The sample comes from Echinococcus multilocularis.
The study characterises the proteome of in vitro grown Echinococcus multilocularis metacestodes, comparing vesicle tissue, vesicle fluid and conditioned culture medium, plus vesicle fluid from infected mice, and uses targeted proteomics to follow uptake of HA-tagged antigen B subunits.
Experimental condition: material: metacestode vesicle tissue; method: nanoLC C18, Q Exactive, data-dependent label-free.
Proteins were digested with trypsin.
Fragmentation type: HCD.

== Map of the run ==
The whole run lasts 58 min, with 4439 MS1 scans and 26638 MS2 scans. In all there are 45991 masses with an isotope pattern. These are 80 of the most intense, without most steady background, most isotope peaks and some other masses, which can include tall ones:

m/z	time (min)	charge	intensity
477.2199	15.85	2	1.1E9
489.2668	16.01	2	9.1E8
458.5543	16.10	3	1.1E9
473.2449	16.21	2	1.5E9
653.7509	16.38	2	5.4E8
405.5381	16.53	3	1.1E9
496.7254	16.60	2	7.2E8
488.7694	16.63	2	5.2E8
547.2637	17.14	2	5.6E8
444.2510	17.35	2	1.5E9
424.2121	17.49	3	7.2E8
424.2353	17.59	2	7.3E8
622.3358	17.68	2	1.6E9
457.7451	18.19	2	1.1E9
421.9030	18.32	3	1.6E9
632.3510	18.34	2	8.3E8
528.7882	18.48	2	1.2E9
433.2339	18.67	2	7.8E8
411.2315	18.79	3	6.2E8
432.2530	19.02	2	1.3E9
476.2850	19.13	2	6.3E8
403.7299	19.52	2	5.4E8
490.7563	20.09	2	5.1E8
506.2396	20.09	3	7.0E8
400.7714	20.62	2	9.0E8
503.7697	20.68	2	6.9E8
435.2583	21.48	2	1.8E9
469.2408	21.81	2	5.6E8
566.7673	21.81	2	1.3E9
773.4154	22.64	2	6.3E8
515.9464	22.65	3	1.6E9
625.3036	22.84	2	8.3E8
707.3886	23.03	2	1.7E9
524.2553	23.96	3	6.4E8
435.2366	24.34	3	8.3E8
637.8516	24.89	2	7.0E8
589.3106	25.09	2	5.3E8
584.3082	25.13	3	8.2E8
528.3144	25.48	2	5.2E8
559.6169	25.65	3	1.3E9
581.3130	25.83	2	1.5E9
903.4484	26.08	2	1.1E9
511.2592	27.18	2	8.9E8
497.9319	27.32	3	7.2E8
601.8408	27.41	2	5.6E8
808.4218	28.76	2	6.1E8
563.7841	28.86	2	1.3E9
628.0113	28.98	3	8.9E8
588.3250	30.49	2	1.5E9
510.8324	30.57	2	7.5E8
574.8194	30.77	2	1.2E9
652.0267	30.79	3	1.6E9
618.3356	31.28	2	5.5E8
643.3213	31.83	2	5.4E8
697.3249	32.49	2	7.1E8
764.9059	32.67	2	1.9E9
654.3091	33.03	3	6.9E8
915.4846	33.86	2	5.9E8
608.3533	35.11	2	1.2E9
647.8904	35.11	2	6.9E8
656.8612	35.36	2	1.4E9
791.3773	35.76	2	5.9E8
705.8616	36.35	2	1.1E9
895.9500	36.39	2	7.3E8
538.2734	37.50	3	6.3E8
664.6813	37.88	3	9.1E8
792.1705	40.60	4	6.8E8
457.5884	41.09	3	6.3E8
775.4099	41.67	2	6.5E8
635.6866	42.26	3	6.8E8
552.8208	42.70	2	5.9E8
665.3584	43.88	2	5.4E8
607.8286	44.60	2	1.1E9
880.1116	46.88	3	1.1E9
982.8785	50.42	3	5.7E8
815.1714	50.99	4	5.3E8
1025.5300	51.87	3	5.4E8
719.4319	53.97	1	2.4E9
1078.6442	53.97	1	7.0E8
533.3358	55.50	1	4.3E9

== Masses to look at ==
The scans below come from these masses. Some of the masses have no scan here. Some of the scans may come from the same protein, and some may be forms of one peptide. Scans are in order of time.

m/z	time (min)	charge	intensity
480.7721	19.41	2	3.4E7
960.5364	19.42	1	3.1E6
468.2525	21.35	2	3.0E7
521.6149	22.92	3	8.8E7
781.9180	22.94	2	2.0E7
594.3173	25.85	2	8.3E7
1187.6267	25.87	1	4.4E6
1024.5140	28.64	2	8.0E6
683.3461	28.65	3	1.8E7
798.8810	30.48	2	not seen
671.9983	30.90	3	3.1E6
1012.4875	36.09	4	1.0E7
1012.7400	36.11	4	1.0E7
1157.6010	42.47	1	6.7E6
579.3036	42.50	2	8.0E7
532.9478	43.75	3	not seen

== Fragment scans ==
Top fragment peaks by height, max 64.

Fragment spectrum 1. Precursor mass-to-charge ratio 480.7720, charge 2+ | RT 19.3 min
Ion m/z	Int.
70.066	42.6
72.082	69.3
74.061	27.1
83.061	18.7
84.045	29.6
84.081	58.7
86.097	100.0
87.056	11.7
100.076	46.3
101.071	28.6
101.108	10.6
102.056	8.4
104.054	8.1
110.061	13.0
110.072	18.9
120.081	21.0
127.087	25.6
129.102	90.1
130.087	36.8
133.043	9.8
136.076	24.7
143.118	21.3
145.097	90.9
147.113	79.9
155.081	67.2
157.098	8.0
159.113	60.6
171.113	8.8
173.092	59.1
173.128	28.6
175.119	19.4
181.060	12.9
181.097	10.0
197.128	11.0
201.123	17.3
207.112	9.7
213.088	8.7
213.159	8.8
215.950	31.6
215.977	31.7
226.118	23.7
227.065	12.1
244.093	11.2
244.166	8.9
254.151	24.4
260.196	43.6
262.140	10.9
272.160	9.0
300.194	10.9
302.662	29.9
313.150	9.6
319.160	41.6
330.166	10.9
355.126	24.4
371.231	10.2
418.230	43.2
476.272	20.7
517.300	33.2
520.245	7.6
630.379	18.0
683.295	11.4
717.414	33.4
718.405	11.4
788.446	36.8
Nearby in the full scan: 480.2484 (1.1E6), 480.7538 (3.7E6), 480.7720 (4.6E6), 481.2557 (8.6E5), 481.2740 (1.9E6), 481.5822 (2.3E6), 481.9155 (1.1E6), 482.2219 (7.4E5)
Likeliest peptide: ATASLVVGDK, almost certain, 99%
Fragment ions: 72.082 is immonium V, 74.061 is immonium T, 84.081 is immonium K-NH3, 86.097 is immonium L/I, 101.108 is immonium K, 129.102 is y1-H2O, 130.087 is y1-NH3, 145.097 is a2, 147.113 is y1, 155.081 is b2-H2O, 157.098 is internal VG, 173.092 is b2, 173.128 is internal SL-CO, 201.123 is internal SL, 213.159 is internal LV, 226.118 is b3-H2O, 254.151 is internal ASL-H2O, 262.140 is y2, 272.160 is internal ASL, 300.194 is internal SLV, 313.150 is b4-H2O, 319.160 is y3, 371.231 is internal ASLV, 418.230 is y4, 517.300 is y5, 630.379 is y6, 717.414 is y7, 788.446 is y8

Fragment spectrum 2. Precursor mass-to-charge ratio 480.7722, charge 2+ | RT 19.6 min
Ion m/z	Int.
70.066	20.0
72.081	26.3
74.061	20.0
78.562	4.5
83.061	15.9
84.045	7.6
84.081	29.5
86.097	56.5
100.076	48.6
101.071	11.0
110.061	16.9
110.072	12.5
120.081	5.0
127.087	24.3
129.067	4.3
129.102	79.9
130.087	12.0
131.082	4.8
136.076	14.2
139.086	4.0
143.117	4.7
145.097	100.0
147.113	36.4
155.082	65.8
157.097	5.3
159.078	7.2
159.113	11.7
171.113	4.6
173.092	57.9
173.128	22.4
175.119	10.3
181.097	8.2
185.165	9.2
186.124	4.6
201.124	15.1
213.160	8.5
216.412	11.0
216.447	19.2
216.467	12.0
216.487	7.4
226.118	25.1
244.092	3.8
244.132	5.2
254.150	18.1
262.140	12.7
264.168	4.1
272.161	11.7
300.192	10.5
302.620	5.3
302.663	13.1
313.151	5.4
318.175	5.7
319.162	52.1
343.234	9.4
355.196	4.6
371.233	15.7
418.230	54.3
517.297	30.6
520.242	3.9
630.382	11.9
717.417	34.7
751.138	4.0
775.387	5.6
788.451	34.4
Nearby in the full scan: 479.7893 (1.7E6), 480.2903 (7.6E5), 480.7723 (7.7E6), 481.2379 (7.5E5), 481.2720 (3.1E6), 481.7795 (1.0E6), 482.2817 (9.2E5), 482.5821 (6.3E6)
The same precursor as scan 1 and at about the same time. Recurring here: that scan's y1, y2, y3, y4, y5, y6, y7 and y8.
Likeliest peptide: ATASLVVGDK, almost certain, 99%
Fragment ions: 72.081 is immonium V, 74.061 is immonium T, 84.081 is immonium K-NH3, 86.097 is immonium L/I, 129.102 is y1-H2O, 130.087 is y1-NH3, 131.082 is internal AS-CO, 145.097 is a2, 147.113 is y1, 155.082 is b2-H2O, 157.097 is internal VG, 159.078 is internal AS, 173.092 is b2, 173.128 is internal SL-CO, 185.165 is internal LV-CO, 201.124 is internal SL, 213.160 is internal LV, 226.118 is b3-H2O, 244.132 is b3, 254.150 is internal ASL-H2O, 262.140 is y2, 272.161 is internal ASL, 300.192 is internal SLV, 313.151 is b4-H2O, 319.162 is y3, 418.230 is y4, 517.297 is y5, 630.382 is y6, 717.417 is y7, 788.451 is y8

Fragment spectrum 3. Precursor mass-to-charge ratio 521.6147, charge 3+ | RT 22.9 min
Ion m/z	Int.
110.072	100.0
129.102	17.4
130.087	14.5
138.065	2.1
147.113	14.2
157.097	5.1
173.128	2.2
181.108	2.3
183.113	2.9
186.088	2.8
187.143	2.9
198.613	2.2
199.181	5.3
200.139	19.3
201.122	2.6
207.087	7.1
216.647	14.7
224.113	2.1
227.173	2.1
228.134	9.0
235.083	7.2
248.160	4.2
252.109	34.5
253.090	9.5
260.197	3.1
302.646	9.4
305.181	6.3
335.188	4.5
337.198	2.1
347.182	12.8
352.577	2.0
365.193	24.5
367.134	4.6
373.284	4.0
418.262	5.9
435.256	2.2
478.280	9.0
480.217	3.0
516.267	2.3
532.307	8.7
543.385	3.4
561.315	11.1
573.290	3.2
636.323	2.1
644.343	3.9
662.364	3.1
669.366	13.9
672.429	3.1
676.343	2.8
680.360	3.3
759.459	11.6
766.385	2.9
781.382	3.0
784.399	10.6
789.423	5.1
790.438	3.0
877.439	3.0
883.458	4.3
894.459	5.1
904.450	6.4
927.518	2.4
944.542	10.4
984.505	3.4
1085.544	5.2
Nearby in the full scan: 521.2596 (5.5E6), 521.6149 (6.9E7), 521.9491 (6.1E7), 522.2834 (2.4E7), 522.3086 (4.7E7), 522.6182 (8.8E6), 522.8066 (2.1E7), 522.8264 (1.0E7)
Likeliest peptide: HNIITTVDHNLGTK, almost certain, 99%
Fragment ions: 110.072 is immonium H, 129.102 is y1-H2O, 130.087 is y1-NH3, 147.113 is y1, 199.181 is internal II-CO, 200.139 is internal NI-CO, 201.122 is y4-NH3(2+), 224.113 is a2, 227.173 is internal II, 228.134 is internal NI, 235.083 is b2-NH3, 248.160 is y2, 252.109 is b2, 253.090 is internal DH, 305.181 is y3, 335.188 is y6(2+), 337.198 is a3, 347.182 is b3-H2O, 365.193 is b3, 367.134 is internal DHN, 418.262 is y4, 478.280 is b4, 480.217 is internal DHNL, 516.267 is b9(2+), 532.307 is y5, 561.315 is b5-H2O, 573.290 is b10(2+), 662.364 is b6-H2O, 669.366 is y6, 680.360 is b6, 766.385 is y7-H2O, 784.399 is y7, 877.439 is b8-NH3, 883.458 is y8, 894.459 is b8, 984.505 is y9, 1085.544 is y10
Likely co-fragmented peptide: VGQSEAVLLK, charge 2, m/z 522.31; its peaks: 157.097 is b2, 260.197 is y2, 543.385 is y5, 672.429 is y6, 759.459 is y7, 944.542 is y9

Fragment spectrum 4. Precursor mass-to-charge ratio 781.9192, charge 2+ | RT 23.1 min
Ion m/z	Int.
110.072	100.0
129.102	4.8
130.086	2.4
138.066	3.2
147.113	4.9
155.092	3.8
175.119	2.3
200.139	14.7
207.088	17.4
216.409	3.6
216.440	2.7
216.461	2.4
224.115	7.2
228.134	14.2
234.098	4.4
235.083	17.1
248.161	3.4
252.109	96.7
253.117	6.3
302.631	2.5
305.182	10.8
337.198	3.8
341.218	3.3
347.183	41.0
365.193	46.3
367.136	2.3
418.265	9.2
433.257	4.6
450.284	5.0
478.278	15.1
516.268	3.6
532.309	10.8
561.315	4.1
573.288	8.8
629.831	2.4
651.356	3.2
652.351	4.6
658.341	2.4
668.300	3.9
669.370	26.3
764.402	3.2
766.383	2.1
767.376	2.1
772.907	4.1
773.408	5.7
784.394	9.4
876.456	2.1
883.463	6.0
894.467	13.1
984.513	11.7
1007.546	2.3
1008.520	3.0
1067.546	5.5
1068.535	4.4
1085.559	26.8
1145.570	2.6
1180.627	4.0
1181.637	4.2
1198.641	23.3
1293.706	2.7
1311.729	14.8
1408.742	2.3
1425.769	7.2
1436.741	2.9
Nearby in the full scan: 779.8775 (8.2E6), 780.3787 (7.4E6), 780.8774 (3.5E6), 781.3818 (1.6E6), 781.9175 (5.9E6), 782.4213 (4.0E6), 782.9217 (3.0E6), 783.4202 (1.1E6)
Same neutral mass as scan 3, in a different charge state and at about the same time. The peaks in common include scan 3's y3, y4, y5, y6, y7, y8, y9 and y10.
Likeliest peptide: HNIITTVDHNLGTK, almost certain, 99%
Fragment ions: 110.072 is immonium H, 129.102 is y1-H2O, 130.086 is y1-NH3, 147.113 is y1, 200.139 is internal NI-CO, 224.115 is a2, 228.134 is internal NI, 234.098 is b2-H2O, 235.083 is b2-NH3, 248.161 is y2, 252.109 is b2, 305.182 is y3, 337.198 is a3, 341.218 is internal NII, 347.183 is b3-H2O, 365.193 is b3, 367.136 is internal DHN, 418.265 is y4, 450.284 is a4, 478.278 is b4, 516.268 is b9(2+), 532.309 is y5, 561.315 is b5-H2O, 573.288 is b10(2+), 629.831 is b11(2+), 651.356 is y6-H2O, 658.341 is b12(2+), 669.370 is y6, 766.383 is y7-H2O, 767.376 is y7-NH3, 772.907 is precursor-H2O(2+), 773.408 is precursor-NH3(2+), 784.394 is y7, 876.456 is b8-H2O, 883.463 is y8, 894.467 is b8, 984.513 is y9, 1067.546 is y10-H2O, 1068.535 is y10-NH3, 1085.559 is y10, 1145.570 is b10, 1180.627 is y11-H2O, 1181.637 is y11-H2O+i, 1198.641 is y11, 1293.706 is y12-H2O, 1311.729 is y12, 1408.742 is y13-NH3, 1425.769 is y13

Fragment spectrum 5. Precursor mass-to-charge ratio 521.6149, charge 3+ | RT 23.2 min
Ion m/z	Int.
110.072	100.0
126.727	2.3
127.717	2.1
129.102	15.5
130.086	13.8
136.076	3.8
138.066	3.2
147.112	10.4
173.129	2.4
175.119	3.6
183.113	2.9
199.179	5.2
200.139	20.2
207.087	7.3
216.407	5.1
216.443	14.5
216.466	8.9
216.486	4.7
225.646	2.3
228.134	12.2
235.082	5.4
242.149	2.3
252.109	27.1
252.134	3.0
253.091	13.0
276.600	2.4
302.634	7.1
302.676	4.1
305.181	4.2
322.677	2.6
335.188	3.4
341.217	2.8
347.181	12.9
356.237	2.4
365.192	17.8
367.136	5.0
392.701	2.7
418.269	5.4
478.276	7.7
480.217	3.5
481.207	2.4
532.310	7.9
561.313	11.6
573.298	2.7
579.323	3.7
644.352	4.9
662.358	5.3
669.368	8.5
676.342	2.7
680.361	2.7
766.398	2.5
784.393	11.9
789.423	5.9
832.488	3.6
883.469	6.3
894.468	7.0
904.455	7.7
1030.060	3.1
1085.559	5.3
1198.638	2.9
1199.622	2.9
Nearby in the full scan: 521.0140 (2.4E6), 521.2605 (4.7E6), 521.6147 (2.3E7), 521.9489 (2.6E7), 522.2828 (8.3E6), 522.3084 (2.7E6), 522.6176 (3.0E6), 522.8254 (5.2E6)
Same precursor as scan 3 and at about the same time. Shared peaks include that scan's y3, y4, y5, y6, y6(2+), y7, y8 and y10.
Likeliest peptide: HNIITTVDHNLGTK, almost certain, 99%
Fragment ions: 110.072 is immonium H, 129.102 is y1-H2O, 130.086 is y1-NH3, 147.112 is y1, 200.139 is internal NI-CO, 228.134 is internal NI, 235.082 is b2-NH3, 252.109 is b2, 253.091 is internal DH, 305.181 is y3, 335.188 is y6(2+), 341.217 is internal NII, 347.181 is b3-H2O, 365.192 is b3, 367.136 is internal DHN, 392.701 is y7(2+), 418.269 is y4, 478.276 is b4, 480.217 is internal DHNL, 532.310 is y5, 561.313 is b5-H2O, 579.323 is b5, 662.358 is b6-H2O, 669.368 is y6, 784.393 is y7, 883.469 is y8, 894.468 is b8, 1085.559 is y10, 1198.638 is y11

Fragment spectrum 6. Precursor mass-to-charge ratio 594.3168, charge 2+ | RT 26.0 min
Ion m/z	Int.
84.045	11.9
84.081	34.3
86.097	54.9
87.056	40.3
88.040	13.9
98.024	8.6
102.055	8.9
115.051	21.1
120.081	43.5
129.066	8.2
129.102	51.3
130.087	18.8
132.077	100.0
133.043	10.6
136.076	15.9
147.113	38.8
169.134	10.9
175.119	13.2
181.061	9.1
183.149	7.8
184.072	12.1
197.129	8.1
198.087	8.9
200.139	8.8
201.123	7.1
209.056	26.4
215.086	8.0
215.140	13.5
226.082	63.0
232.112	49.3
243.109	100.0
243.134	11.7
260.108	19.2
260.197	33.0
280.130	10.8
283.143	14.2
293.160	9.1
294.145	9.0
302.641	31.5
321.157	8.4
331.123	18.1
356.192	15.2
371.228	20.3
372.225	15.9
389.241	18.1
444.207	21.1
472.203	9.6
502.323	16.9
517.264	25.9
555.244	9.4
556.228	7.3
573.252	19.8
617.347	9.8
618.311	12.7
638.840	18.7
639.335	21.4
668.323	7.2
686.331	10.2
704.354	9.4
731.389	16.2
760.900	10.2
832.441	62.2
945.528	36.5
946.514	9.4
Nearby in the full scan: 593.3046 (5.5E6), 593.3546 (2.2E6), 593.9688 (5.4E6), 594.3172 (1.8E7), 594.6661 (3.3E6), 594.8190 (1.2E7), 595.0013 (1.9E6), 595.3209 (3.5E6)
Likeliest peptide: NQITNDIEIK, almost certain, 99%
Fragment ions: 84.045 is immonium E-H2O, 84.081 is immonium K-NH3, 86.097 is immonium L/I, 87.056 is a1, 88.040 is immonium D, 102.055 is immonium E, 129.102 is y1-H2O, 130.087 is y1-NH3, 147.113 is y1, 226.082 is b2-NH3, 243.109 is b2, 260.197 is y2, 331.123 is internal TND, 356.192 is b3, 371.228 is y3-H2O, 389.241 is y3, 444.207 is internal ITND, 472.203 is internal NDIE, 502.323 is y4, 617.347 is y5, 731.389 is y6, 832.441 is y7, 945.528 is y8

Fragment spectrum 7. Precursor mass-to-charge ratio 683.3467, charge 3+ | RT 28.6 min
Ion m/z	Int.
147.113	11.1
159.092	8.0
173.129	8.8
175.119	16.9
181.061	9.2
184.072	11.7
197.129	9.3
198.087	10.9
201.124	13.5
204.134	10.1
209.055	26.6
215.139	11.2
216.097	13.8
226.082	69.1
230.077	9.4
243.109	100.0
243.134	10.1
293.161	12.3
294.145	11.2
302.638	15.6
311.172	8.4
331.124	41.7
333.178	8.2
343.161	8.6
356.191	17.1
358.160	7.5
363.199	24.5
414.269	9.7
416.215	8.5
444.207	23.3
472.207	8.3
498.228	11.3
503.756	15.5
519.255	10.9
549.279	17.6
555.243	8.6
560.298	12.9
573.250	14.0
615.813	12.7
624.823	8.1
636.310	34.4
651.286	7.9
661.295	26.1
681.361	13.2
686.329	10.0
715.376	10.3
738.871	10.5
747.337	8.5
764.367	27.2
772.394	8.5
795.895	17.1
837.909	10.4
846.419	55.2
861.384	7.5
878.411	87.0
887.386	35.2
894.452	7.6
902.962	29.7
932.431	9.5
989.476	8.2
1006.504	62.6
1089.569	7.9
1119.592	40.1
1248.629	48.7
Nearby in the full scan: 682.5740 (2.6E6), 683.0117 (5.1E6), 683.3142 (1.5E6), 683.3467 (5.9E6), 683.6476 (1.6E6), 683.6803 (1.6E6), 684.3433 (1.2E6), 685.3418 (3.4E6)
Likeliest peptide: NQITNDIEIKNQSWSTR isolated at M+1, almost certain, 99%
Fragment ions: 159.092 is immonium W, 175.119 is y1, 197.129 is internal IT-H2O, 198.087 is internal TN-H2O, 215.139 is internal IT, 216.097 is internal TN, 226.082 is b2-NH3, 230.077 is internal ND, 243.109 is b2, 243.134 is internal IE, 331.124 is internal TND, 343.161 is internal NDI, 356.191 is b3, 358.160 is internal DIE, 363.199 is y3, 444.207 is internal ITND, 472.207 is internal NDIE, 503.756 is y8(2+), 549.279 is y4, 560.298 is y9(2+), 615.813 is y10-H2O(2+), 624.823 is y10(2+), 636.310 is y5, 681.361 is y11(2+), 738.871 is y12(2+), 747.337 is y6-NH3, 764.367 is y6, 795.895 is y13(2+), 837.909 is y14-NH3(2+), 846.419 is y14(2+), 861.384 is y7-NH3, 878.411 is y7, 894.452 is y15-NH3(2+), 902.962 is y15(2+), 989.476 is y8-NH3, 1006.504 is y8, 1119.592 is y9, 1248.629 is y10

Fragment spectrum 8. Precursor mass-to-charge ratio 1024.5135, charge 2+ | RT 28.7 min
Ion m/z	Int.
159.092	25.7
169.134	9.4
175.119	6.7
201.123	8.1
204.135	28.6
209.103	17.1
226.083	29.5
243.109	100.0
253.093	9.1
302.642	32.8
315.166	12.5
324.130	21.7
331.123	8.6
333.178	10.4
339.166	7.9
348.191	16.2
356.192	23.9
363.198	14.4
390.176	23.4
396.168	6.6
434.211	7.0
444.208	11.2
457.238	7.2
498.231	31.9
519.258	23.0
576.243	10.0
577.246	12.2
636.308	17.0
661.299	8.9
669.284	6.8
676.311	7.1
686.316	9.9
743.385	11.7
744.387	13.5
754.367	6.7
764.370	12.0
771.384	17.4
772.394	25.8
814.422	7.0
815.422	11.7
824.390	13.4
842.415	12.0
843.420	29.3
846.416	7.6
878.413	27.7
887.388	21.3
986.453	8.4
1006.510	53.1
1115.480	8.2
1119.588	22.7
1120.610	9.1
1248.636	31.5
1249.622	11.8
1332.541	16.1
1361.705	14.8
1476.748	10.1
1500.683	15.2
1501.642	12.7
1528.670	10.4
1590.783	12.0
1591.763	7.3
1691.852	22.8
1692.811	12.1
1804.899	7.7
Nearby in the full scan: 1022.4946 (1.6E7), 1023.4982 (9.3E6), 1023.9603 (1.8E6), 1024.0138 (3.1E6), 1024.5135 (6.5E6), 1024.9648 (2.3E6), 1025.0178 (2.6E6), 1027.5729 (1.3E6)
Likeliest peptide: NQITNDIEIKNQSWSTR isolated at M+1, almost certain, 99%
Fragment ions: 159.092 is immonium W, 175.119 is y1, 226.083 is b2-NH3, 243.109 is b2, 331.123 is internal TND, 339.166 is b3-NH3, 356.192 is b3, 363.198 is y3, 444.208 is internal ITND, 457.238 is b4, 636.308 is y5, 669.284 is b6-NH3, 686.316 is b6, 764.370 is y6, 846.416 is y14(2+), 878.413 is y7, 1006.510 is y8, 1119.588 is y9, 1248.636 is y10, 1361.705 is y11, 1476.748 is y12, 1590.783 is y13, 1691.852 is y14, 1804.899 is y15

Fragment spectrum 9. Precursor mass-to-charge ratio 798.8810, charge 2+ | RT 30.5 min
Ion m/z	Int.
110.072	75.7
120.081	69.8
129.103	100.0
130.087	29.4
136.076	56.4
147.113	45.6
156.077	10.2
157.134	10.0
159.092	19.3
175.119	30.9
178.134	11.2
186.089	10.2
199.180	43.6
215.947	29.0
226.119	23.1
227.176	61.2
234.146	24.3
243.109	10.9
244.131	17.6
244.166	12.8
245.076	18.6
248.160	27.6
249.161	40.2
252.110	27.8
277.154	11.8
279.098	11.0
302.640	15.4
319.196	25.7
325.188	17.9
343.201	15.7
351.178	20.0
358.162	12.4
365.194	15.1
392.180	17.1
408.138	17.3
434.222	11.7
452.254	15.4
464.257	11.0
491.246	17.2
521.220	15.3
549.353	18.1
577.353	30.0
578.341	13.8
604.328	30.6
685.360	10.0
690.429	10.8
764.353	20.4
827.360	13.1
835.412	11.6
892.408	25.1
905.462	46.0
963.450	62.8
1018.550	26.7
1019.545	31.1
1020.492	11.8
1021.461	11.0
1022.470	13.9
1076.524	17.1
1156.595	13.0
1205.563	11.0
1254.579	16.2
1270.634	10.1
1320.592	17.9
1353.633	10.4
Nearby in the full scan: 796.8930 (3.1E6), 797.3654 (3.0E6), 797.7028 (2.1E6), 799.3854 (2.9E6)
Likeliest peptide: DKVNAEIEMDFASK, highly likely, 90% or IYDEIAQC[Carbamidomethyl]GIQMR, less likely, 5%
Fragment ions (first sequence): 120.081 is immonium F, 129.103 is y1-H2O, 130.087 is y1-NH3, 147.113 is y1, 226.119 is b2-H2O, 234.146 is y2, 244.131 is b2, 325.188 is b3-H2O, 343.201 is b3, 452.254 is y4, 827.360 is y7, 1254.579 is y11, 1353.633 is y12
Likely co-fragmented peptide: ILVNHIATELGDATK, charge 2, m/z 797.94; its peaks: 227.176 is b2, 248.160 is y2, 491.246 is y5, 577.353 is b5, 690.429 is b6, 905.462 is y9, 1018.550 is y10

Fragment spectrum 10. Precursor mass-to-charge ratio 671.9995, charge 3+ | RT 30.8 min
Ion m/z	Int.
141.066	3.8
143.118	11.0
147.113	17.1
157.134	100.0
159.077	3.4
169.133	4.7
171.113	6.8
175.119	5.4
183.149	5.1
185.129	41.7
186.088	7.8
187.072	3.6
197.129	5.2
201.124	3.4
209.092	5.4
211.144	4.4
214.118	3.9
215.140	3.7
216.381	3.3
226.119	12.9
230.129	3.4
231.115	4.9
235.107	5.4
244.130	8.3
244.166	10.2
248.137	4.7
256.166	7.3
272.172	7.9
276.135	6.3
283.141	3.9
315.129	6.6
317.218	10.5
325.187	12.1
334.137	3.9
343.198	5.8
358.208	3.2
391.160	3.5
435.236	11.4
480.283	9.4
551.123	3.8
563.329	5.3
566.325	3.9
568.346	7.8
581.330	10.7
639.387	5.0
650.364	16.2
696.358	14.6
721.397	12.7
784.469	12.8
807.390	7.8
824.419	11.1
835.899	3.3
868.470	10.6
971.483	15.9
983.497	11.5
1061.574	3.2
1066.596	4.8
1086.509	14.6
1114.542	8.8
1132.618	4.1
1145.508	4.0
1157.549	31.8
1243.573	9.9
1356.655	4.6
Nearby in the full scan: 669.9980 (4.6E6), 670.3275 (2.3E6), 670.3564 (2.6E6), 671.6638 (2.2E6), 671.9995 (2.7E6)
Likeliest peptide: DKVNAEIEMDFASKYPR isolated at M+1, almost certain, 99%
Fragment ions: 175.119 is y1, 226.119 is b2-H2O, 244.130 is b2, 272.172 is y2, 315.129 is internal NAE, 325.187 is b3-H2O, 334.137 is internal DFA, 343.198 is b3, 435.236 is y3, 563.329 is y4, 650.364 is y5, 721.397 is y6, 835.899 is y14(2+), 868.470 is y7, 983.497 is y8, 1114.542 is y9, 1145.508 is b10, 1243.573 is y10, 1356.655 is y11

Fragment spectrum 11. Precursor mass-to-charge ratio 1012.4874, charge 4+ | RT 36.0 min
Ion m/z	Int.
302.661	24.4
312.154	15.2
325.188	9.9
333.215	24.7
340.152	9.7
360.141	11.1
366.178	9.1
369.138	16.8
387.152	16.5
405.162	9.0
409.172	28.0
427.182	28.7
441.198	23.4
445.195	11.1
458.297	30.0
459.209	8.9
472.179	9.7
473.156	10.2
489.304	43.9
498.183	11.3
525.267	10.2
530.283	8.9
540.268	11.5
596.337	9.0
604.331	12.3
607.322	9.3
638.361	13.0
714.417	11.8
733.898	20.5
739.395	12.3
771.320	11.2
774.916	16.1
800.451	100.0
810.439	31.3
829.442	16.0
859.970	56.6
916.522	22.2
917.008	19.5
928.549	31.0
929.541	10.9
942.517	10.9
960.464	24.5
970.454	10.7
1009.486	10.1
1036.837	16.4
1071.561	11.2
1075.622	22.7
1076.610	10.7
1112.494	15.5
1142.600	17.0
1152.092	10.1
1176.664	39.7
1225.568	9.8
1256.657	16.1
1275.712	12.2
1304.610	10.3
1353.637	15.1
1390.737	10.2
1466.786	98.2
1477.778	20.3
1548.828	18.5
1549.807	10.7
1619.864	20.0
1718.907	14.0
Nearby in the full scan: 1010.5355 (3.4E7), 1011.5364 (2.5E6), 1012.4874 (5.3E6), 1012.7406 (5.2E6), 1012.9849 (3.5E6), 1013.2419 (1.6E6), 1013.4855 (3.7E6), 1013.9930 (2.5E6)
Likeliest peptide: SSTEENVDLHIQC[Carbamidomethyl]TENDNQIVAASDVTFKPVDGVSVK isolated at M+1, highly likely, 85%
Fragment ions: 312.154 is internal PVD, 333.215 is y3, 360.141 is internal TEE, 366.178 is internal DLH, 387.152 is b4-H2O, 405.162 is b4, 472.179 is internal NDNQ, 489.304 is y5, 604.331 is y6, 638.361 is y12(2+), 739.395 is y14(2+), 774.916 is y15(2+), 800.451 is y8, 810.439 is y16(2+), 859.970 is y17(2+), 916.522 is y18(2+), 928.549 is y9, 1075.622 is y10, 1112.494 is b10, 1152.092 is y22(2+), 1176.664 is y11, 1225.568 is b11, 1275.712 is y12, 1353.637 is b12, 1390.737 is y13, 1477.778 is y14, 1548.828 is y15, 1619.864 is y16, 1718.907 is y17

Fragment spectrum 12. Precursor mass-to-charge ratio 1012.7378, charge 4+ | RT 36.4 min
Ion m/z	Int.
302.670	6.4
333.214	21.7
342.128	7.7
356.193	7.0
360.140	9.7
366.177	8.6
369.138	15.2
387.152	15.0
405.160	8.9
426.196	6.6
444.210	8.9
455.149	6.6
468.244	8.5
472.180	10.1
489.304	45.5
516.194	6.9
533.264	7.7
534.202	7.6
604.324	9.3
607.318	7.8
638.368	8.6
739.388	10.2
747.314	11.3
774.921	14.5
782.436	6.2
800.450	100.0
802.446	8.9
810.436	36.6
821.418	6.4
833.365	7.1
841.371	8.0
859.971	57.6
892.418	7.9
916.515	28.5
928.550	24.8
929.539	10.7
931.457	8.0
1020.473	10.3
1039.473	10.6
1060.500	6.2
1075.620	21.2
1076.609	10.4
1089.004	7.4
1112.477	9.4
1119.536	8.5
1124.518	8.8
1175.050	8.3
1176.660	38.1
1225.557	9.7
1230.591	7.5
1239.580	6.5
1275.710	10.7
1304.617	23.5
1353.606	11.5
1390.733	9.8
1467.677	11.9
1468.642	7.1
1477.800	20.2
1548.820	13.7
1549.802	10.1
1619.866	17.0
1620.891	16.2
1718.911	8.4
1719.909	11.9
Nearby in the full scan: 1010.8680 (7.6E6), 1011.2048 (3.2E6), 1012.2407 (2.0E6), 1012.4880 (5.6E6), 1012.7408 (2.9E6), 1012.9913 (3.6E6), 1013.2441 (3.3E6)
Likeliest peptide: SSTEENVDLHIQC[Carbamidomethyl]TENDNQIVAASDVTFKPVDGVSVK isolated at M+2, about even, 60% or SSTEENVDLHIQC[Carbamidomethyl]TEN[Deamidated]DNQIVAASDVTFKPVDGVSVK isolated at M+1, less likely, 15% or SSTEENVDLHIQC[Carbamidomethyl]TENDN[Deamidated]QIVAASDVTFKPVDGVSVK isolated at M+1, less likely, 15%
Fragment ions (first sequence): 302.670 is y6(2+), 333.214 is y3, 342.128 is internal TEE-H2O, 356.193 is internal NQI, 360.140 is internal TEE, 366.177 is internal DLH, 387.152 is b4-H2O, 405.160 is b4, 468.244 is internal PVDGV, 472.180 is internal NDNQ, 489.304 is y5, 516.194 is b5-H2O, 534.202 is b5, 604.324 is y6, 638.368 is y12(2+), 739.388 is y14(2+), 747.314 is b7, 774.921 is y15(2+), 782.436 is y8-H2O, 800.450 is y8, 810.436 is y16(2+), 859.971 is y17(2+), 916.515 is y18(2+), 928.550 is y9, 1075.620 is y10, 1112.477 is b10, 1176.660 is y11, 1225.557 is b11, 1275.710 is y12, 1353.606 is b12, 1390.733 is y13, 1477.800 is y14, 1548.820 is y15, 1619.866 is y16, 1718.911 is y17, 1719.909 is y17+i

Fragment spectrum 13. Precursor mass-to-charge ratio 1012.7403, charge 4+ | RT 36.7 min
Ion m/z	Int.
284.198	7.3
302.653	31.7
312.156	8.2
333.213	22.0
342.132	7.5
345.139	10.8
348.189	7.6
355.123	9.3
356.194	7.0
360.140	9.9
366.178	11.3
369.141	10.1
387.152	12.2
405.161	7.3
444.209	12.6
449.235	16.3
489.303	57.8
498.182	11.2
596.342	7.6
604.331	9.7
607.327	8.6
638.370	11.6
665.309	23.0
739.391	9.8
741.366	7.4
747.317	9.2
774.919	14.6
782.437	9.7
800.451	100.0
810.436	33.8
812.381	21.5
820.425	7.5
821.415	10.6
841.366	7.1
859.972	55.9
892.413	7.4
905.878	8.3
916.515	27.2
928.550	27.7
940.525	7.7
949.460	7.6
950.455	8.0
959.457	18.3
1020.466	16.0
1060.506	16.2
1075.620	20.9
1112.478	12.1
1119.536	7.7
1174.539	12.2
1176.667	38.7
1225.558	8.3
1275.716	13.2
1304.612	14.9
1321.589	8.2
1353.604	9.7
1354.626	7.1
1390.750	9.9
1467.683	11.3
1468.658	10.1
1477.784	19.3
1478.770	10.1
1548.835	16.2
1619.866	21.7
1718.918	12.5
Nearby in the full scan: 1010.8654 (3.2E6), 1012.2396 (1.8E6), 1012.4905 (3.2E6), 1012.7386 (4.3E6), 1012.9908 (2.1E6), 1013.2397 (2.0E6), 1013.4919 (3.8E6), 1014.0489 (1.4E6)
Likeliest peptide: SSTEENVDLHIQC[Carbamidomethyl]TENDNQIVAASDVTFKPVDGVSVK isolated at M+2, highly likely, 90%
Fragment ions: 284.198 is internal IVA, 312.156 is internal PVD, 333.213 is y3, 342.132 is internal TEE-H2O, 345.139 is internal TEN, 348.189 is internal VTF, 356.194 is internal NQI, 360.140 is internal TEE, 366.178 is internal DLH, 387.152 is b4-H2O, 405.161 is b4, 489.303 is y5, 604.331 is y6, 638.370 is y12(2+), 739.391 is y14(2+), 747.317 is b7, 774.919 is y15(2+), 782.437 is y8-H2O, 800.451 is y8, 810.436 is y16(2+), 859.972 is y17(2+), 916.515 is y18(2+), 928.550 is y9, 1075.620 is y10, 1112.478 is b10, 1176.667 is y11, 1225.558 is b11, 1275.716 is y12, 1353.604 is b12, 1390.750 is y13, 1477.784 is y14, 1548.835 is y15, 1619.866 is y16, 1718.918 is y17

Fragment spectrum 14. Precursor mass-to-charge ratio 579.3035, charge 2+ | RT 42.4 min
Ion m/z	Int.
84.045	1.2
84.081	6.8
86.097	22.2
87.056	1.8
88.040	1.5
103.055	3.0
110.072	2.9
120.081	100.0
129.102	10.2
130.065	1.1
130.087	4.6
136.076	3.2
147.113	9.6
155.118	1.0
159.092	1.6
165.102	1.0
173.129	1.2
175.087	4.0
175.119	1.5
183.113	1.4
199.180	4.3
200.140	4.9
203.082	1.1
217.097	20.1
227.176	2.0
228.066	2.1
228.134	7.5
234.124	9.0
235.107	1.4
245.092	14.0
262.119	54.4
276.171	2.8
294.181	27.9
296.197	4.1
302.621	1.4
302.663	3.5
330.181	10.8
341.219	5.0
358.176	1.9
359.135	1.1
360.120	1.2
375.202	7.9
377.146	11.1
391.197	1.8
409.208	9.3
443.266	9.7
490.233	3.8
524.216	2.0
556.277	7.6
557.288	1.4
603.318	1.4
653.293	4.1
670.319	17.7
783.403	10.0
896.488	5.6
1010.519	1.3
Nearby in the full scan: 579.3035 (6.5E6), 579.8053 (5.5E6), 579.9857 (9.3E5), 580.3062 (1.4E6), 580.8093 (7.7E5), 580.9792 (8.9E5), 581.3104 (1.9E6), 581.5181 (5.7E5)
Likeliest peptide: FNLINFDFK, almost certain, 99%
Fragment ions: 84.081 is immonium K-NH3, 86.097 is immonium L/I, 87.056 is immonium N, 88.040 is immonium D, 120.081 is immonium F, 129.102 is y1-H2O, 130.087 is y1-NH3, 147.113 is y1, 199.180 is internal LI-CO, 200.140 is internal NL-CO, 227.176 is internal LI, 228.134 is internal NL, 234.124 is a2, 245.092 is b2-NH3, 262.119 is b2, 276.171 is y2-H2O, 294.181 is y2, 341.219 is internal NLI, 358.176 is b3-NH3, 375.202 is b3, 377.146 is internal NFD, 391.197 is y3-H2O, 409.208 is y3, 490.233 is internal INFD, 524.216 is internal NFDF, 556.277 is y4, 653.293 is y5-NH3, 670.319 is y5, 783.403 is y6, 896.488 is y7

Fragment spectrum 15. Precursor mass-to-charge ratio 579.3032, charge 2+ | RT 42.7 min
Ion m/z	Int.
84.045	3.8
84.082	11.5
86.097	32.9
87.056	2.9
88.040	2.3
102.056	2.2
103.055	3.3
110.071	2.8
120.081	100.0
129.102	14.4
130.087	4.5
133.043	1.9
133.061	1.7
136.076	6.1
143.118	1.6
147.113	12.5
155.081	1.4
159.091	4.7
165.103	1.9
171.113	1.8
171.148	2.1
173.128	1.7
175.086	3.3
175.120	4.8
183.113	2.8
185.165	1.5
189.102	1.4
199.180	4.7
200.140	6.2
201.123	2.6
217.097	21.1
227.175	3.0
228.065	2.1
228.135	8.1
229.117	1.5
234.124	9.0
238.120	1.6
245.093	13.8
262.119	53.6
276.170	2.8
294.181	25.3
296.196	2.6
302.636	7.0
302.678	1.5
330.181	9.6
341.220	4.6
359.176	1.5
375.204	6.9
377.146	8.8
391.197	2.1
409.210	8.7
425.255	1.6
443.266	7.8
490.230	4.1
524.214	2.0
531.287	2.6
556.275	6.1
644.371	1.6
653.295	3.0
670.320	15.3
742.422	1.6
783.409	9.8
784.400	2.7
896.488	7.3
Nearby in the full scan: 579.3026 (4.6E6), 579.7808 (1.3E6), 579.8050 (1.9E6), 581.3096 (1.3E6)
The same precursor as scan 14 and at about the same time. Shared peaks include scan 14's b3, y1, y2, y3, y4, y5, y6 and y7.
Likeliest peptide: FNLINFDFK, almost certain, 99%
Fragment ions: 84.082 is immonium K-NH3, 86.097 is immonium L/I, 87.056 is immonium N, 88.040 is immonium D, 120.081 is immonium F, 129.102 is y1-H2O, 130.087 is y1-NH3, 147.113 is y1, 199.180 is internal LI-CO, 200.140 is internal NL-CO, 227.175 is internal LI, 228.135 is internal NL, 234.124 is a2, 245.093 is b2-NH3, 262.119 is b2, 276.170 is y2-H2O, 294.181 is y2, 341.220 is internal NLI, 375.204 is b3, 377.146 is internal NFD, 391.197 is y3-H2O, 409.210 is y3, 490.230 is internal INFD, 524.214 is internal NFDF, 556.275 is y4, 653.295 is y5-NH3, 670.320 is y5, 783.409 is y6, 896.488 is y7

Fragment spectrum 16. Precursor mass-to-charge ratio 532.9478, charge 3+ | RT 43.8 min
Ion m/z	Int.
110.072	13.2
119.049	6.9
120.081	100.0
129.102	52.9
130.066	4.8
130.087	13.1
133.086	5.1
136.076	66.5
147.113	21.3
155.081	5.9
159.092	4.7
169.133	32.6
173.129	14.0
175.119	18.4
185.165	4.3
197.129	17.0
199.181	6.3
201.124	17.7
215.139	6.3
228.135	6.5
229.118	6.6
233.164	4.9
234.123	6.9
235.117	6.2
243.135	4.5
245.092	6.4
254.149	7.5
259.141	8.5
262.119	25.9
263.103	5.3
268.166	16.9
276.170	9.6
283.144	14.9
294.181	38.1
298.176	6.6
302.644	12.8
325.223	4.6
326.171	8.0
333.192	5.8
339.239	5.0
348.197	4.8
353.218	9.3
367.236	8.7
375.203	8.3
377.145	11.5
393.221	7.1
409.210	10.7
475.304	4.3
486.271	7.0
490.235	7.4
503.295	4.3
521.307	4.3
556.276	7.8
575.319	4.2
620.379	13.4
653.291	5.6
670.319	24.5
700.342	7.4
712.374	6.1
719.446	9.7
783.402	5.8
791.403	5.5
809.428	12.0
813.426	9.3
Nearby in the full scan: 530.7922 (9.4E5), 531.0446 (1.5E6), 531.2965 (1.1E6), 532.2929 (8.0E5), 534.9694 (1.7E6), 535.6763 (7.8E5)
Likeliest peptide: YFKFNLINFDFK isolated at M+1, almost certain, 99%
Fragment ions: 120.081 is immonium F, 129.102 is y1-H2O, 130.087 is y1-NH3, 136.076 is immonium Y, 147.113 is y1, 276.170 is y2-H2O, 283.144 is a2, 294.181 is y2, 375.203 is internal FNL, 377.145 is internal NFD, 409.210 is y3, 503.295 is internal KFNL, 556.276 is y4, 653.291 is y5-NH3, 670.319 is y5, 700.342 is b5, 783.402 is y6, 813.426 is b6

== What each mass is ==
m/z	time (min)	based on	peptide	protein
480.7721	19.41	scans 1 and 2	ATASLVVGDK	adenylate cyclase (A0A068YG79)
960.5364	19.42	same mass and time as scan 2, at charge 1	ATASLVVGDK	adenylate cyclase (A0A068YG79)
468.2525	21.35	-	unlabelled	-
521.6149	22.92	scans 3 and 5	HNIITTVDHNLGTK	adenylate cyclase (A0A068YG79)
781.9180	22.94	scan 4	HNIITTVDHNLGTK	adenylate cyclase (A0A068YG79)
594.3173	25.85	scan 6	NQITNDIEIK	adenylate cyclase (A0A068YG79)
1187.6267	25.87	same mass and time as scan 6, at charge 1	NQITNDIEIK	adenylate cyclase (A0A068YG79)
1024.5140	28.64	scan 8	NQITNDIEIKNQSWSTR isolated at M+1	adenylate cyclase (A0A068YG79)
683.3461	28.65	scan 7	NQITNDIEIKNQSWSTR isolated at M+1	adenylate cyclase (A0A068YG79)
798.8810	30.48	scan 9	DKVNAEIEMDFASK	adenylate cyclase (A0A068YG79)
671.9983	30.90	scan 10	DKVNAEIEMDFASKYPR isolated at M+1	adenylate cyclase (A0A068YG79)
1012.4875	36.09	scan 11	SSTEENVDLHIQC[Carbamidomethyl]TENDNQIVAASDVTFKPVDGVSVK isolated at M+1	adenylate cyclase (A0A068YG79)
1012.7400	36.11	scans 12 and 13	SSTEENVDLHIQC[Carbamidomethyl]TENDNQIVAASDVTFKPVDGVSVK isolated at M+2	adenylate cyclase (A0A068YG79)
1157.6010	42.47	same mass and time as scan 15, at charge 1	FNLINFDFK	adenylate cyclase (A0A068YG79)
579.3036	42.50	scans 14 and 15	FNLINFDFK	adenylate cyclase (A0A068YG79)
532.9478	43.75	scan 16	YFKFNLINFDFK isolated at M+1	adenylate cyclase (A0A068YG79)

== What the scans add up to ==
- Scans 1, 2, 3, 4, 5, 6, 7, 8, 9, 10, 11, 12, 13, 14, 15 and 16: 9 peptides of adenylate cyclase (EmuJ_001004700, A0A068YG79). These scans cover residues 1185-1233, 1240-1270 and 1281-1307 of its 1441 residues.